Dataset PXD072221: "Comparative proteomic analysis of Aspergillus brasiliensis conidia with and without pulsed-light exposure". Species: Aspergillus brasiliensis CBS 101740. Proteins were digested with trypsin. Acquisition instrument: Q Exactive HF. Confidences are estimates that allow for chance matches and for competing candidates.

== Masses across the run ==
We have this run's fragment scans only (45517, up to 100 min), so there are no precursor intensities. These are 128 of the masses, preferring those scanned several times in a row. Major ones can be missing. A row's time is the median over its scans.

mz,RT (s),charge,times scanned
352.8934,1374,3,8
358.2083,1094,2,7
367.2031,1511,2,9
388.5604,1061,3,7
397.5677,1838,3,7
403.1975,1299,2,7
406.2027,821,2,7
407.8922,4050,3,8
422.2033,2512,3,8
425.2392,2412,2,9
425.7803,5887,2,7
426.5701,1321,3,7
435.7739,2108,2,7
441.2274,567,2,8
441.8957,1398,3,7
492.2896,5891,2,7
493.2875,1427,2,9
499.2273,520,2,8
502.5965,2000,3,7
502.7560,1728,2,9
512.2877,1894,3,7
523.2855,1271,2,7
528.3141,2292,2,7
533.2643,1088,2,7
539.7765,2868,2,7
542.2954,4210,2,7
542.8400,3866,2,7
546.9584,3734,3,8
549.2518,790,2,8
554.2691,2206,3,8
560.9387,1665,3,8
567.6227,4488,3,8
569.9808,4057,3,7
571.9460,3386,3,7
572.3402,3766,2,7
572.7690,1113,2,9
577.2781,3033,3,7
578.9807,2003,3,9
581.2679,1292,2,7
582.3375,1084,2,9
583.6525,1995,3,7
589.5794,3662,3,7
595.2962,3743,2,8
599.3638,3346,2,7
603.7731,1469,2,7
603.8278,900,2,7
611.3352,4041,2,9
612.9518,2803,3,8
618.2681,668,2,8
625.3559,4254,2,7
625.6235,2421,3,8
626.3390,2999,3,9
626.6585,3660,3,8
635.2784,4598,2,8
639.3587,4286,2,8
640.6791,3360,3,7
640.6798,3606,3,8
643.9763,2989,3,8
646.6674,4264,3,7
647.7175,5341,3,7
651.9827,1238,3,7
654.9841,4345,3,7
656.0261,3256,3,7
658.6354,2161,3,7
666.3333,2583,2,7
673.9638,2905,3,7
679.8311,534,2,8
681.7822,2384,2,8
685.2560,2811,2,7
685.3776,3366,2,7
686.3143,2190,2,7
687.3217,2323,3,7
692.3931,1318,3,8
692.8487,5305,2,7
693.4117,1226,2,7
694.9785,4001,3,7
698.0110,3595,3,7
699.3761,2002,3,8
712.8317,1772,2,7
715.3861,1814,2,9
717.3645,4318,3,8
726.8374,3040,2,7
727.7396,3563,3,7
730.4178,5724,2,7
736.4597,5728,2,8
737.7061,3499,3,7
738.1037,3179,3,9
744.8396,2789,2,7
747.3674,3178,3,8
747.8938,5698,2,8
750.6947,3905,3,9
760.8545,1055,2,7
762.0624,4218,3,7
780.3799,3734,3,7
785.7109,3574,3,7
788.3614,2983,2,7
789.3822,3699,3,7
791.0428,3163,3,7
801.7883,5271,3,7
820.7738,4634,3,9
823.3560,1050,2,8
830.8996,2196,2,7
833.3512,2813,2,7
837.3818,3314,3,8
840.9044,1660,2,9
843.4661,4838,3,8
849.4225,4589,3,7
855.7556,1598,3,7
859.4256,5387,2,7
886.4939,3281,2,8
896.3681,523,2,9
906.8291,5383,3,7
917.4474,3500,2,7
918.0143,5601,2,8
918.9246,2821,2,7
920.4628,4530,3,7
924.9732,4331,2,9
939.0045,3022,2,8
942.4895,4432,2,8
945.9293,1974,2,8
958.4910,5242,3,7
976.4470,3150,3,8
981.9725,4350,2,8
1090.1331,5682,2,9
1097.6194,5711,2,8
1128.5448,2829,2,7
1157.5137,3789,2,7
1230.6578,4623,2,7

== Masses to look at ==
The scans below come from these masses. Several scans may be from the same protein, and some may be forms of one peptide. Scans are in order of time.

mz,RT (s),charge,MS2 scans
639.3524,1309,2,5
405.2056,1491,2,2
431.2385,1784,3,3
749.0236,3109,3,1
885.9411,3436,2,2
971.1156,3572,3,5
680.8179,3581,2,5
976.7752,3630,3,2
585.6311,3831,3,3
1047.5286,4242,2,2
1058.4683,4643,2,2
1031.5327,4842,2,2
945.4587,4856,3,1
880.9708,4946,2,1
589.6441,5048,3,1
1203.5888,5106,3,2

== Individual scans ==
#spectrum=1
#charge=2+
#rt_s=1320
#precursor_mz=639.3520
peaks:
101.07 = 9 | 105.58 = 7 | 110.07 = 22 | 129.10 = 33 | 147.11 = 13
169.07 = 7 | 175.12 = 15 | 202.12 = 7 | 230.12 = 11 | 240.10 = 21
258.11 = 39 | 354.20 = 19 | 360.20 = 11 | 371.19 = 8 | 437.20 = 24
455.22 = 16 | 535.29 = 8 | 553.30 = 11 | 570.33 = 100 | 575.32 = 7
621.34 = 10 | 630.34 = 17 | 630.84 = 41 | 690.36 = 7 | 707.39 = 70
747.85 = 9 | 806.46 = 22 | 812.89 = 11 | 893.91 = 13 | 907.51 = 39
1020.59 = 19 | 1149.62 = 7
Marked peaks: 101.07 is a1; 110.07 is immonium H; 175.12 is y1; 230.12 is a2; 240.10 is b2-18; 258.11 is b2; 354.20 is y7(2+); 360.20 is y4; 371.19 is b3; 455.22 is b4-17; 553.30 is b5-18; 570.33 is y6; 575.32 is y11(2+); 630.34 is p-18(2+); 630.84 is p-17(2+); 707.39 is y7; 806.46 is y8; 907.51 is y9; 1020.59 is y10
Putative peptide: QEITVHPIGGAR
How sure: secure, 99%

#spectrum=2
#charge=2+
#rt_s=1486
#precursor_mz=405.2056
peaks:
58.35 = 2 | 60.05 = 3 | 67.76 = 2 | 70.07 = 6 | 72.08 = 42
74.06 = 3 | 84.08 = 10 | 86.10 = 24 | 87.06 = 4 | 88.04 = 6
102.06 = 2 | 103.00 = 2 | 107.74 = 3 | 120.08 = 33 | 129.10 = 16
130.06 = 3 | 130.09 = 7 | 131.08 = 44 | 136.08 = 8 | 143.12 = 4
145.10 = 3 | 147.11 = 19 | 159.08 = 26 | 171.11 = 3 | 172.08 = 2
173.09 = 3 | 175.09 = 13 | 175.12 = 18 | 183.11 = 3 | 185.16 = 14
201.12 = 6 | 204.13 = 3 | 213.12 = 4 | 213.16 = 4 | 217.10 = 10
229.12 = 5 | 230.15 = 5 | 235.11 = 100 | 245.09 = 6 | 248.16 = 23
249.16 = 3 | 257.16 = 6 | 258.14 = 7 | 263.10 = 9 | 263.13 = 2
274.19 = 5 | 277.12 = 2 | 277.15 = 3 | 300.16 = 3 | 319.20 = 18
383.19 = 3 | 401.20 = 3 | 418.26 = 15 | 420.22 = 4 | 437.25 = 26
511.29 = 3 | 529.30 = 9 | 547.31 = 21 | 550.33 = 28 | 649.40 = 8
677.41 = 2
Marked peaks: 72.08 is immonium V; 74.06 is immonium T; 84.08 is immonium K-17; 88.04 is a1; 102.06 is immonium E; 120.08 is immonium F; 129.10 is y1-18; 130.09 is y1-17; 143.12 is VA-28 internal; 145.10 is AT-28 internal; 147.11 is y1; 171.11 is VA internal; 173.09 is AT internal; 201.12 is y4-17(2+); 229.12 is EV internal; 230.15 is y2-18; 235.11 is a2; 245.09 is b2-18; 248.16 is y2; 263.10 is b2; 277.12 is FE internal; 300.16 is EVA internal; 319.20 is y3; 401.20 is EVAT internal; 418.26 is y4; 529.30 is y5-18; 547.31 is y5
Putative peptide: DFEVATK
How sure: secure, 99%
Apparently also in the isolation window: SAVIYVR, 2+, precursor 404.24. Ions: 159.08 is b2; 175.12 is y1; 258.14 is b3; 274.19 is y2; 437.25 is y3; 550.33 is y4; 649.40 is y5

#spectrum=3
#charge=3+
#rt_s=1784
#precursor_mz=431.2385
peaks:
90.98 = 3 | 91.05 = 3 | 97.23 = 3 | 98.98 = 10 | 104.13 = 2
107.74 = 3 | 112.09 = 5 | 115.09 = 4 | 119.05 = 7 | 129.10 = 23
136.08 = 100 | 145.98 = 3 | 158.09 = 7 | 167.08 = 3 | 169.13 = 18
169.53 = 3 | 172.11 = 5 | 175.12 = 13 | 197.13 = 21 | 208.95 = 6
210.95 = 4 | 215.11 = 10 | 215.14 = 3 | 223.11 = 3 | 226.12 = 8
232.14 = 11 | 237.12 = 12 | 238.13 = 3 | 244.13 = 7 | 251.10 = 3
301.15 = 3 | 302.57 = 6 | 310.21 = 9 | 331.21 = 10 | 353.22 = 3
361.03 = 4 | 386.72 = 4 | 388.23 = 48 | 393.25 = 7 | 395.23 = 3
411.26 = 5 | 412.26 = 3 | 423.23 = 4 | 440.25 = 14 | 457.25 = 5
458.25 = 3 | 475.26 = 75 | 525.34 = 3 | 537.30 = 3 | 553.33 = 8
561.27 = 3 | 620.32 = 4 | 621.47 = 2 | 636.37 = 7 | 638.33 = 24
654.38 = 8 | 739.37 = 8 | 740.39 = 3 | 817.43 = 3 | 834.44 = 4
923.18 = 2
Marked peaks: 112.09 is immonium R-17; 136.08 is immonium Y; 158.09 is y1-17; 169.13 is PV-28 internal; 175.12 is y1; 197.13 is PV internal; 215.11 is y2-17; 223.11 is YS-28 internal; 226.12 is b2-18; 232.14 is y2; 238.13 is y5(2+); 244.13 is b2; 251.10 is YS internal; 301.15 is SGVG internal; 310.21 is PVL internal; 331.21 is y3; 388.23 is y4; 411.26 is PVLT internal; 412.26 is a4; 423.23 is b4-17; 440.25 is b4; 457.25 is y5-18; 475.26 is y5; 525.34 is a5; 553.33 is b5; 620.32 is y6-18; 636.37 is b6-18; 638.33 is y6; 654.38 is b6; 739.37 is y7; 834.44 is y8-18
Putative peptide: DKPVLTYSGVGR
How sure: secure, 98%

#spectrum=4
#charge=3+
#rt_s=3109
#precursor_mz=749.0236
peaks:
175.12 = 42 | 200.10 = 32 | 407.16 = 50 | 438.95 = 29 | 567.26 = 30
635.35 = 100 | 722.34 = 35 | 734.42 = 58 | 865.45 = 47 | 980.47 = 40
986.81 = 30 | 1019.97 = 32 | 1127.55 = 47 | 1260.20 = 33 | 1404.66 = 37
Marked peaks: 635.35 is y6; 722.34 is b7-18; 734.42 is y7; 865.45 is y8; 980.47 is y9; 1127.55 is y10; 1404.66 is y12
Putative peptide: QPDTANLTYNFDMVSTSGRK
How sure: probable, 90%

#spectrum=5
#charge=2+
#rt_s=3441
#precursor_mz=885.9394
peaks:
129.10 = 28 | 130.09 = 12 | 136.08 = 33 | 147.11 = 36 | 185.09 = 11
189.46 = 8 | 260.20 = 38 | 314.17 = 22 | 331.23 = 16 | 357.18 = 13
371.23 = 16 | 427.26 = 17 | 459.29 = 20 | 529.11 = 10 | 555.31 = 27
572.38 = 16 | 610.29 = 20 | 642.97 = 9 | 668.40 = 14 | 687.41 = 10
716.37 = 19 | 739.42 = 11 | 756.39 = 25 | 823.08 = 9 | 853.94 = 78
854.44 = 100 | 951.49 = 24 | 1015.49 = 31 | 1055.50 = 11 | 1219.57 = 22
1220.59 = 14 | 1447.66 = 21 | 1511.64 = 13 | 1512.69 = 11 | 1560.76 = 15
Marked peaks: 129.10 is y1-18; 130.09 is y1-17; 136.08 is immonium Y; 147.11 is y1; 260.20 is y2; 371.23 is y3-18; 610.29 is b11(2+); 716.37 is b6; 756.39 is y6; 853.94 is p-64(2+); 854.44 is p-64(2+) 13C; 951.49 is b9-64; 1015.49 is b9; 1055.50 is y9; 1219.57 is b11; 1560.76 is b14-64
Putative peptide: GM[Oxidation]LRIEPSDFGYELK
How sure: probable, 90%

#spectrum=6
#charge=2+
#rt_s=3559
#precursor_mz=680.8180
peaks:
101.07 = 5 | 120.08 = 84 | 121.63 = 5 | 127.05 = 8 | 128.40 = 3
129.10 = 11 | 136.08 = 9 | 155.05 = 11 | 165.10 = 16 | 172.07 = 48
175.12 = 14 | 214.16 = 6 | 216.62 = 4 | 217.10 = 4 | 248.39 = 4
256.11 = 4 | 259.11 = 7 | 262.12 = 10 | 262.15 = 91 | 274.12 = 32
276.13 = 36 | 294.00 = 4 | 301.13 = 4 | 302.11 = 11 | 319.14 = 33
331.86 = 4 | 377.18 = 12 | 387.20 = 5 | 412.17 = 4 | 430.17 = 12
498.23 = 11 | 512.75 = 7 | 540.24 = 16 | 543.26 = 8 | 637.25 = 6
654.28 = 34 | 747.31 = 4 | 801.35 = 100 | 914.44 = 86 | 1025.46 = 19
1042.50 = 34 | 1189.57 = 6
Marked peaks: 101.07 is immonium Q; 120.08 is immonium F; 136.08 is immonium Y; 155.05 is b2-17; 172.07 is b2; 175.12 is y1; 262.12 is NF internal; 262.15 is y2; 276.13 is FQ internal; 301.13 is b3-18; 302.11 is b3-17; 319.14 is b3; 377.18 is y3; 430.17 is b4-17; 512.75 is y8-18(2+); 540.24 is y4; 543.26 is b5-17; 637.25 is y5-17; 654.28 is y5; 801.35 is y6; 914.44 is y7; 1025.46 is y8-17; 1042.50 is y8; 1189.57 is y9
Putative peptide: GNFQLFNYDSR
How sure: secure, 99%

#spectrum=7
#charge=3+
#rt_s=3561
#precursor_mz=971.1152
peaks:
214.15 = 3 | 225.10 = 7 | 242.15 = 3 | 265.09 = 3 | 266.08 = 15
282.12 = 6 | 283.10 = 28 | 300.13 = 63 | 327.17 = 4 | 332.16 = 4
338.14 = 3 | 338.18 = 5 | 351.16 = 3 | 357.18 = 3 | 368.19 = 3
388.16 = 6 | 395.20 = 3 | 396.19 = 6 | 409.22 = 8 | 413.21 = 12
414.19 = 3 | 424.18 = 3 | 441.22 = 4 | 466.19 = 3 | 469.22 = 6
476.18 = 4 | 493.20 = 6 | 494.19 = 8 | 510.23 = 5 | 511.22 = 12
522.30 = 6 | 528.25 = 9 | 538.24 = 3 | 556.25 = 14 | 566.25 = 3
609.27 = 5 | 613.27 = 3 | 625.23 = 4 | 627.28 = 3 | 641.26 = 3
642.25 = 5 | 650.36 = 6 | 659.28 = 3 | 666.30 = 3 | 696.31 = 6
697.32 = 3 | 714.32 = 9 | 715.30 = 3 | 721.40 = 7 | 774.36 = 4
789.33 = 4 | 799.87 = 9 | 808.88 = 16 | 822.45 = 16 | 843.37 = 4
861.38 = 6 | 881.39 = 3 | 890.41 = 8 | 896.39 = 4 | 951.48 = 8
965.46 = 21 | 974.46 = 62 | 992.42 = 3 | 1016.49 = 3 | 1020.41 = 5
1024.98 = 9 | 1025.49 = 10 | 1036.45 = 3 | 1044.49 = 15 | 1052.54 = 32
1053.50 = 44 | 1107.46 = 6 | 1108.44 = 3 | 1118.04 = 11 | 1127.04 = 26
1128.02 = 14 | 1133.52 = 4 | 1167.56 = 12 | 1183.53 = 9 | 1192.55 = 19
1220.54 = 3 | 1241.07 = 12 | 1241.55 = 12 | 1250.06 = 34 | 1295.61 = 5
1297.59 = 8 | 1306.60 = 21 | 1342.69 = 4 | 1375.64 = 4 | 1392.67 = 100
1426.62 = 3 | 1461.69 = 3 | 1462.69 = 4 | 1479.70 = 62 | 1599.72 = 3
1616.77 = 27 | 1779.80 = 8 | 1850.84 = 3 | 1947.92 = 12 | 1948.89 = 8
Marked peaks: 214.15 is QL-28 internal; 225.10 is HS internal; 242.15 is QL internal; 282.12 is b3-18; 283.10 is b3-17; 300.13 is b3; 327.17 is GTPA internal; 332.16 is PAY internal; 338.18 is y2; 357.18 is QLD internal; 388.16 is YHS internal; 395.20 is b4-18; 396.19 is b4-17; 409.22 is y3; 413.21 is b4; 469.22 is PAYH internal; 510.23 is b5-18; 511.22 is b5-17; 522.30 is y4; 528.25 is b5; 556.25 is PAYHS internal; 642.25 is b6-17; 650.36 is y5; 659.28 is b6; 721.40 is y6; 789.33 is b7-17; 808.88 is y14(2+); 822.45 is y7; 890.41 is y15(2+); 951.48 is y8; 974.46 is y17(2+); 1016.49 is y18-17(2+); 1024.98 is y18(2+); 1036.45 is b19-18(2+); 1044.49 is y19-18(2+); 1052.54 is y9; 1053.50 is y19(2+); 1118.04 is y20-18(2+); 1127.04 is y20(2+); 1167.56 is y10; 1183.53 is y21-18(2+); 1192.55 is y21(2+); 1241.07 is y22-18(2+); 1241.55 is y22-17(2+); 1250.06 is y22(2+); 1295.61 is y11; 1297.59 is y23-18(2+); 1306.60 is y23(2+); 1375.64 is y12-17; 1392.67 is y12; 1461.69 is y13-18; 1462.69 is y13-17; 1479.70 is y13; 1599.72 is y14-17; 1616.77 is y14; 1779.80 is y15; 1850.84 is y16; 1947.92 is y17
Putative peptide: NGQLDMFGTPAYHSPQDTETAQLAYR
How sure: secure, 99%

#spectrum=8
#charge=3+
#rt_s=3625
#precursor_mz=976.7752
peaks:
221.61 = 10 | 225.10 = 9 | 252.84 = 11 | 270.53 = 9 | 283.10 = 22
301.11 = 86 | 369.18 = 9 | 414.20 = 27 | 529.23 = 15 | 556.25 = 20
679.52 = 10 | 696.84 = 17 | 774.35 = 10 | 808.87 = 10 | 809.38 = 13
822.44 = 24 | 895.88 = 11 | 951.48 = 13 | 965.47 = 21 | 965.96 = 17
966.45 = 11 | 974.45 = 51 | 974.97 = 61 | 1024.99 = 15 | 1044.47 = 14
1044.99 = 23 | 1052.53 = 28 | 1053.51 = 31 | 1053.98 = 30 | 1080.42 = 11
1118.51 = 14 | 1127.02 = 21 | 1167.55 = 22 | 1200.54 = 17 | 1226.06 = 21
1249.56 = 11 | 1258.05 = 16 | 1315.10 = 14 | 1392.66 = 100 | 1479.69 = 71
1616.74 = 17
Relative to scan 7, the neutral mass is about 16.98 Da heavier. Recurring here: that scan's y12, y13, y14, y14(2+), y17(2+), y18(2+), y19(2+) and y20(2+).
Marked peaks: 225.10 is HS internal; 283.10 is b3-18; 301.11 is b3; 414.20 is b4; 529.23 is b5; 556.25 is PAYHS internal; 696.84 is y12(2+); 808.87 is y14(2+); 822.44 is y7; 951.48 is y8; 965.47 is y17-18(2+); 965.96 is y17-17(2+); 974.45 is y17(2+); 1024.99 is y18(2+); 1044.47 is y19-18(2+); 1044.99 is y19-17(2+); 1052.53 is y9; 1053.51 is y19(2+); 1118.51 is y20-17(2+); 1127.02 is y20(2+); 1167.55 is y10; 1200.54 is y21(2+); 1249.56 is y22-17(2+); 1258.05 is y22(2+); 1392.66 is y12; 1479.69 is y13; 1616.74 is y14
Putative peptide: N[Deamidated]GQLDM[Oxidation]FGTPAYHSPQDTETAQLAYR
How sure: probable, 85%
Alternatives: NGQ[Deamidated]LDM[Oxidation]FGTPAYHSPQDTETAQLAYR (outside chance, 10%)

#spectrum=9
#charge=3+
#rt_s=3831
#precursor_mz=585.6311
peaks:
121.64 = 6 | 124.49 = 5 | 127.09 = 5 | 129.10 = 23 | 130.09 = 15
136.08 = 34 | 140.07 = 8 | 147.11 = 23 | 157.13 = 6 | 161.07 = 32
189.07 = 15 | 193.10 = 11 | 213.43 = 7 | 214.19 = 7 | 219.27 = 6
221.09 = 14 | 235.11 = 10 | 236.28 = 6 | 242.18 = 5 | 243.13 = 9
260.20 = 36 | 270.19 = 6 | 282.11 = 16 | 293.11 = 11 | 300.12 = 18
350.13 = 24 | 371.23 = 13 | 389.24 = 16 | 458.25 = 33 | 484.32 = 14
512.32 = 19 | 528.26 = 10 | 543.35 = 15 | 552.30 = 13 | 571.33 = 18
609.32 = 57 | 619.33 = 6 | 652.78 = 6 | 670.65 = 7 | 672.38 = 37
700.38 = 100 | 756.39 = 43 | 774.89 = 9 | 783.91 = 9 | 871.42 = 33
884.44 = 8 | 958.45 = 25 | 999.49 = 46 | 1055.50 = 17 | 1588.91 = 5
Against scan 5, the neutral mass is about 15.99 Da lighter. Recurring here: that scan's y1, y2, y6 and y9. Moved by the same mass: scan 5's b6 to 700.38, b9 to 999.49.
Marked peaks: 129.10 is y1-18; 130.09 is y1-17; 136.08 is immonium Y; 147.11 is y1; 161.07 is a2; 189.07 is b2; 193.10 is GY-28 internal; 221.09 is GY internal; 242.18 is y2-18; 243.13 is IE internal; 260.20 is y2; 270.19 is LR internal; 282.11 is PSD-18 internal; 293.11 is YE internal; 300.12 is PSD internal; 350.13 is SDF internal; 371.23 is y3-18; 389.24 is y3; 458.25 is b4; 512.32 is LRIE internal; 528.26 is y9(2+); 543.35 is a5; 552.30 is y4; 571.33 is b5; 609.32 is y5; 672.38 is a6; 700.38 is b6; 756.39 is y6; 783.91 is y13(2+); 871.42 is y7; 958.45 is y8; 999.49 is b9; 1055.50 is y9
Putative peptide: GMLRIEPSDFGYELK
How sure: secure, 99%

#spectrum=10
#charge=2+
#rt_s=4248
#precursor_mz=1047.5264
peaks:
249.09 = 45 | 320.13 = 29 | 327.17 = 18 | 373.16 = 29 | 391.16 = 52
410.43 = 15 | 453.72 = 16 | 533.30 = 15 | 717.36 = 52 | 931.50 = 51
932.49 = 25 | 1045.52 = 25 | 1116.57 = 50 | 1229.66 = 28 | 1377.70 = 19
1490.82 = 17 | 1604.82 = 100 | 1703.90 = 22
Marked peaks: 249.09 is b2; 320.13 is b3; 327.17 is b4-64; 373.16 is b4-18; 391.16 is b4; 717.36 is y6-18; 931.50 is y8; 1116.57 is y10; 1229.66 is y11; 1604.82 is y15; 1703.90 is y16
Putative peptide: M[Oxidation]TAAVGGNFIANPVW[Oxidation]STLGR
How sure: outside chance, 35%

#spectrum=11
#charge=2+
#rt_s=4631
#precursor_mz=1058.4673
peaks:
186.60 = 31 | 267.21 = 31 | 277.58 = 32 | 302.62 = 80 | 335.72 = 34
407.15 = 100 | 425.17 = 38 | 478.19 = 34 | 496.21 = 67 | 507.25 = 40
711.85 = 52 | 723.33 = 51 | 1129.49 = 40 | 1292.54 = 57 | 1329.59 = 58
Marked peaks: 407.15 is b4-18; 425.17 is b4; 478.19 is b5-18; 496.21 is b5; 507.25 is y5; 723.33 is b7; 1129.49 is y10; 1292.54 is y11
Putative peptide: [Gln->pyro-Glu]-QPDTANLTYNFDM[Oxidation]VSTSGR
How sure: probable, 90%

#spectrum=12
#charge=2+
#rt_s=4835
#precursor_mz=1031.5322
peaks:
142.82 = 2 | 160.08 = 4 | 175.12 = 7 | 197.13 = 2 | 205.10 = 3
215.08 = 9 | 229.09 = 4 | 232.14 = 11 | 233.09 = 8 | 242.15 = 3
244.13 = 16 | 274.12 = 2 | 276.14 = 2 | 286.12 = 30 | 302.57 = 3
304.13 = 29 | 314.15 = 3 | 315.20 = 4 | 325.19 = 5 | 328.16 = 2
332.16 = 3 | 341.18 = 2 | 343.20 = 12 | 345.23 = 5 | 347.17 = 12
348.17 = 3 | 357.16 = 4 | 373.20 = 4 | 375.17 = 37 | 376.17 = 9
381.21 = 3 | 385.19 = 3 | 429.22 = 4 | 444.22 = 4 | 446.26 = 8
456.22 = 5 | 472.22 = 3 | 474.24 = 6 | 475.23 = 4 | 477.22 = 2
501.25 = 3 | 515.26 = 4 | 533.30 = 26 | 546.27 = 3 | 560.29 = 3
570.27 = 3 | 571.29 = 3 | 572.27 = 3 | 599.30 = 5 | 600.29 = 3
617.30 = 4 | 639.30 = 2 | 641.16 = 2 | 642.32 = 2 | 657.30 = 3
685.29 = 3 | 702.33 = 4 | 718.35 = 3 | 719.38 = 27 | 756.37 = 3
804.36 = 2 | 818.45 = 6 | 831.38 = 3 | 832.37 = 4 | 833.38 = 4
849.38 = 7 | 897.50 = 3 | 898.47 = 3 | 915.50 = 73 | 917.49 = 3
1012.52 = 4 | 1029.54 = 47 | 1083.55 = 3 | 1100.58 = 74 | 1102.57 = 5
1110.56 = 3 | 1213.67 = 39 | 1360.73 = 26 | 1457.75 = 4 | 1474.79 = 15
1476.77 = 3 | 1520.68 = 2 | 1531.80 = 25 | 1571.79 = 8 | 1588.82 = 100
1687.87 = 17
Marked peaks: 175.12 is y1; 197.13 is PV internal; 205.10 is a2; 215.08 is b2-18; 229.09 is GGN internal; 232.14 is y2; 233.09 is b2; 242.15 is AAV internal; 244.13 is TAA internal; 276.14 is a3; 286.12 is b3-18; 304.13 is b3; 343.20 is TAAV internal; 345.23 is y3; 347.17 is a4; 357.16 is b4-18; 375.17 is b4; 456.22 is b5-18; 474.24 is b5; 533.30 is y5; 570.27 is b7-18; 571.29 is PVWST internal; 685.29 is b8-17; 702.33 is b8; 719.38 is y6; 818.45 is y7; 831.38 is b9-18; 832.37 is b9-17; 849.38 is b9; 898.47 is y8-17; 915.50 is y8; 1012.52 is y9-17; 1029.54 is y9; 1083.55 is y10-17; 1100.58 is y10; 1213.67 is y11; 1360.73 is y12; 1457.75 is y13-17; 1531.80 is y14; 1571.79 is y15-17; 1588.82 is y15; 1687.87 is y16
Putative peptide: MTAAVGGNFIANPVWSTLGR
How sure: secure, 99%

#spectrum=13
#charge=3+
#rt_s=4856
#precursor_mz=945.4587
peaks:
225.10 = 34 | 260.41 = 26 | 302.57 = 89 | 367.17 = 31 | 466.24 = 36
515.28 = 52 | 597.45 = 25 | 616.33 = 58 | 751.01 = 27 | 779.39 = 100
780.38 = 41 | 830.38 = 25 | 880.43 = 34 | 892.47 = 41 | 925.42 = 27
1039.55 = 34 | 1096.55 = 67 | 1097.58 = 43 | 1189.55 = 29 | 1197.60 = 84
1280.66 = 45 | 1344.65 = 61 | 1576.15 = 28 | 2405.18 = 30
Marked peaks: 515.28 is y5; 616.33 is y6; 779.39 is y7; 892.47 is y8; 1039.55 is y9; 1096.55 is y10; 1197.60 is y11; 1344.65 is y12
Putative peptide: ATENQNTGVVFSEIM[Oxidation]TGFIYTGPDVK
How sure: probable, 90%

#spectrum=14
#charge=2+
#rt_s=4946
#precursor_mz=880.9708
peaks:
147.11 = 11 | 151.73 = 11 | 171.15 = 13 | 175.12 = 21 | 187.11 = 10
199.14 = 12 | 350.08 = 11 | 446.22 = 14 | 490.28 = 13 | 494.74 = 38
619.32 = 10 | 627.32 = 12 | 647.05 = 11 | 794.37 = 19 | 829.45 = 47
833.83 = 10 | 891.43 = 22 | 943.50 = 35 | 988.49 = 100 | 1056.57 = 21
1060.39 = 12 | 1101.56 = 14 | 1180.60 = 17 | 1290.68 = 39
Marked peaks: 171.15 is a2; 175.12 is y1; 199.14 is b2; 490.28 is y3; 619.32 is y4; 829.45 is y6; 943.50 is y7; 1056.57 is y8; 1290.68 is y10
Putative peptide: VVNSASFLNPLELW[Oxidation]R
How sure: favoured, 75%

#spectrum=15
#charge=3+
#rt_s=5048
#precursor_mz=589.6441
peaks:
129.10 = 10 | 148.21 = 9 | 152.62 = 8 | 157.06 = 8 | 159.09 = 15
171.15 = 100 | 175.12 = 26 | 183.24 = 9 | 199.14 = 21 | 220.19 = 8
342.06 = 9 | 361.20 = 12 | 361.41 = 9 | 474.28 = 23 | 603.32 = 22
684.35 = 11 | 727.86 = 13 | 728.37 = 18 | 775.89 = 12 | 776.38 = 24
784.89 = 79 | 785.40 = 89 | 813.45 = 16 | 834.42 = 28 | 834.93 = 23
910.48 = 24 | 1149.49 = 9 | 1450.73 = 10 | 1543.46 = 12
Marked peaks: nothing assigned
Putative peptide: none found

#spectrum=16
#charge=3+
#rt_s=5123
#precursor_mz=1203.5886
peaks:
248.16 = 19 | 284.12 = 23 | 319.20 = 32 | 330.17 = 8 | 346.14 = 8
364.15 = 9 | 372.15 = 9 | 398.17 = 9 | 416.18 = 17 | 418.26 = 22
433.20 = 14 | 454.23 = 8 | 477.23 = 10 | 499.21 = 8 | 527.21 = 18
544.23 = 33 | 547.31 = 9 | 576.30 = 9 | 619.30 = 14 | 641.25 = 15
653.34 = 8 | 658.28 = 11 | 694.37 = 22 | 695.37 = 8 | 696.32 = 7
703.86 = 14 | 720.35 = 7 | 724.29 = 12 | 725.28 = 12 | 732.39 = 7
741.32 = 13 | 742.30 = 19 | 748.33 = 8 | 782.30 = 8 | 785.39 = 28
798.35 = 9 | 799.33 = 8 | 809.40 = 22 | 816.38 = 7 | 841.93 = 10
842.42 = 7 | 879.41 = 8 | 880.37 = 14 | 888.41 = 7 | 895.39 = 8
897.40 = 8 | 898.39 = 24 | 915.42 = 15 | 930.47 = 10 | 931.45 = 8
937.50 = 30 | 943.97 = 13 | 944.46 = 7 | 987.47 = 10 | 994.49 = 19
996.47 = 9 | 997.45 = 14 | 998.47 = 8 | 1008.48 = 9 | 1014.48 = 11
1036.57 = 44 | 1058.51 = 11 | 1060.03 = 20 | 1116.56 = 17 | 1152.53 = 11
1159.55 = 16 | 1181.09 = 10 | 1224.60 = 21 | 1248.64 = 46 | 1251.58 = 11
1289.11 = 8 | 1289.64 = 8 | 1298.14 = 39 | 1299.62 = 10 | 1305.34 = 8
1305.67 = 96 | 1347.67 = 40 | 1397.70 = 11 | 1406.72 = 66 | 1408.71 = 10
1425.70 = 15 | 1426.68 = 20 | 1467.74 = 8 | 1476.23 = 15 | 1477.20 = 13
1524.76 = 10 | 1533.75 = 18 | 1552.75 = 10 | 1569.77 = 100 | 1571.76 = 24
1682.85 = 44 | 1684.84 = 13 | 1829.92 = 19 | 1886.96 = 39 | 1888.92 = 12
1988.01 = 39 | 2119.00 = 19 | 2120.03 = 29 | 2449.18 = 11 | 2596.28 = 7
Against scan 2, the neutral mass is about 2799.35 Da heavier. Recurring here: scan 2's y2, y3, y4 and y5.
Marked peaks: 248.16 is y2; 284.12 is b3-18; 319.20 is y3; 330.17 is SEI internal; 346.14 is FSE-18 internal; 364.15 is FSE internal; 398.17 is b4-18; 416.18 is b4; 418.26 is y4; 477.23 is FSEI internal; 527.21 is b5-17; 544.23 is b5; 547.31 is y5; 576.30 is y10(2+); 641.25 is b6-17; 653.34 is y12(2+); 658.28 is b6; 694.37 is y6; 703.86 is y13(2+); 741.32 is b7-18; 742.30 is b7-17; 785.39 is y14(2+); 798.35 is b8-18; 799.33 is b8-17; 809.40 is y7; 841.93 is y15(2+); 897.40 is b9-18; 898.39 is b9-17; 915.42 is b9; 937.50 is y8; 943.97 is y17(2+); 994.49 is y18(2+); 996.47 is b10-18; 997.45 is b10-17; 1014.48 is b10; 1036.57 is y9; 1060.03 is y19(2+); 1116.56 is y20(2+); 1181.09 is y21(2+); 1224.60 is y22(2+); 1248.64 is y11; 1289.64 is y23-17(2+); 1298.14 is y23(2+); 1305.67 is y12; 1347.67 is y24(2+); 1406.72 is y13; 1425.70 is y26(2+); 1467.74 is y27-17(2+); 1476.23 is y27(2+); 1524.76 is y28-17(2+); 1552.75 is y14-17; 1569.77 is y14; 1682.85 is y15; 1829.92 is y16; 1886.96 is y17; 1988.01 is y18; 2119.00 is y19
Putative peptide: ATENQNTGVVFSEIMTGFIYTGPDVKDFEVATK
How sure: secure, 99%

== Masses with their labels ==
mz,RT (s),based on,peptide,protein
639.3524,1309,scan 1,QEITVHPIGGAR,Cholesterol oxidase (A0A1L9URA2)
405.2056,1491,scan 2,DFEVATK,Cholesterol oxidase (A0A1L9URA2)
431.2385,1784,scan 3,DKPVLTYSGVGR,Cholesterol oxidase (A0A1L9URA2)
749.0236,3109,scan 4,QPDTANLTYNFDMVSTSGRK,Cholesterol oxidase (A0A1L9URA2)
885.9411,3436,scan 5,GM[Oxidation]LRIEPSDFGYELK,Cholesterol oxidase (A0A1L9URA2)
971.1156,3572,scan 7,NGQLDMFGTPAYHSPQDTETAQLAYR,Cholesterol oxidase (A0A1L9URA2)
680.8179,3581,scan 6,GNFQLFNYDSR,Cholesterol oxidase (A0A1L9URA2)
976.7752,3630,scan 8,N[Deamidated]GQLDM[Oxidation]FGTPAYHSPQDTETAQLAYR (site uncertain),Cholesterol oxidase (A0A1L9URA2)
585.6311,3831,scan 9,GMLRIEPSDFGYELK,Cholesterol oxidase (A0A1L9URA2)
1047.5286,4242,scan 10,M[Oxidation]TAAVGGNFIANPVW[Oxidation]STLGR (only a guess),"Cholesterol oxidase (A0A1L9URA2), if the peptide is right"
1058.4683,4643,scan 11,[Gln->pyro-Glu]-QPDTANLTYNFDM[Oxidation]VSTSGR,Cholesterol oxidase (A0A1L9URA2)
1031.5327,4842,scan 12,MTAAVGGNFIANPVWSTLGR,Cholesterol oxidase (A0A1L9URA2)
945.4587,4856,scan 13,ATENQNTGVVFSEIM[Oxidation]TGFIYTGPDVK,Cholesterol oxidase (A0A1L9URA2)
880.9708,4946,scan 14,VVNSASFLNPLELW[Oxidation]R (uncertain),"Cholesterol oxidase (A0A1L9URA2), if the peptide is right"
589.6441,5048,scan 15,unlabelled,-
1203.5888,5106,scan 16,ATENQNTGVVFSEIMTGFIYTGPDVKDFEVATK,Cholesterol oxidase (A0A1L9URA2)

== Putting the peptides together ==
- Scans 1, 2, 3, 4, 5, 6, 7, 8, 9, 11, 12, 13 and 16: 11 peptides of Cholesterol oxidase (ASPBRDRAFT_204420, A0A1L9URA2). These scans cover residues 552-563, 577-608, 683-708, 712-744, 795-825 and 867-881 of its 1305 residues. Scans 10 and 14 may belong here too.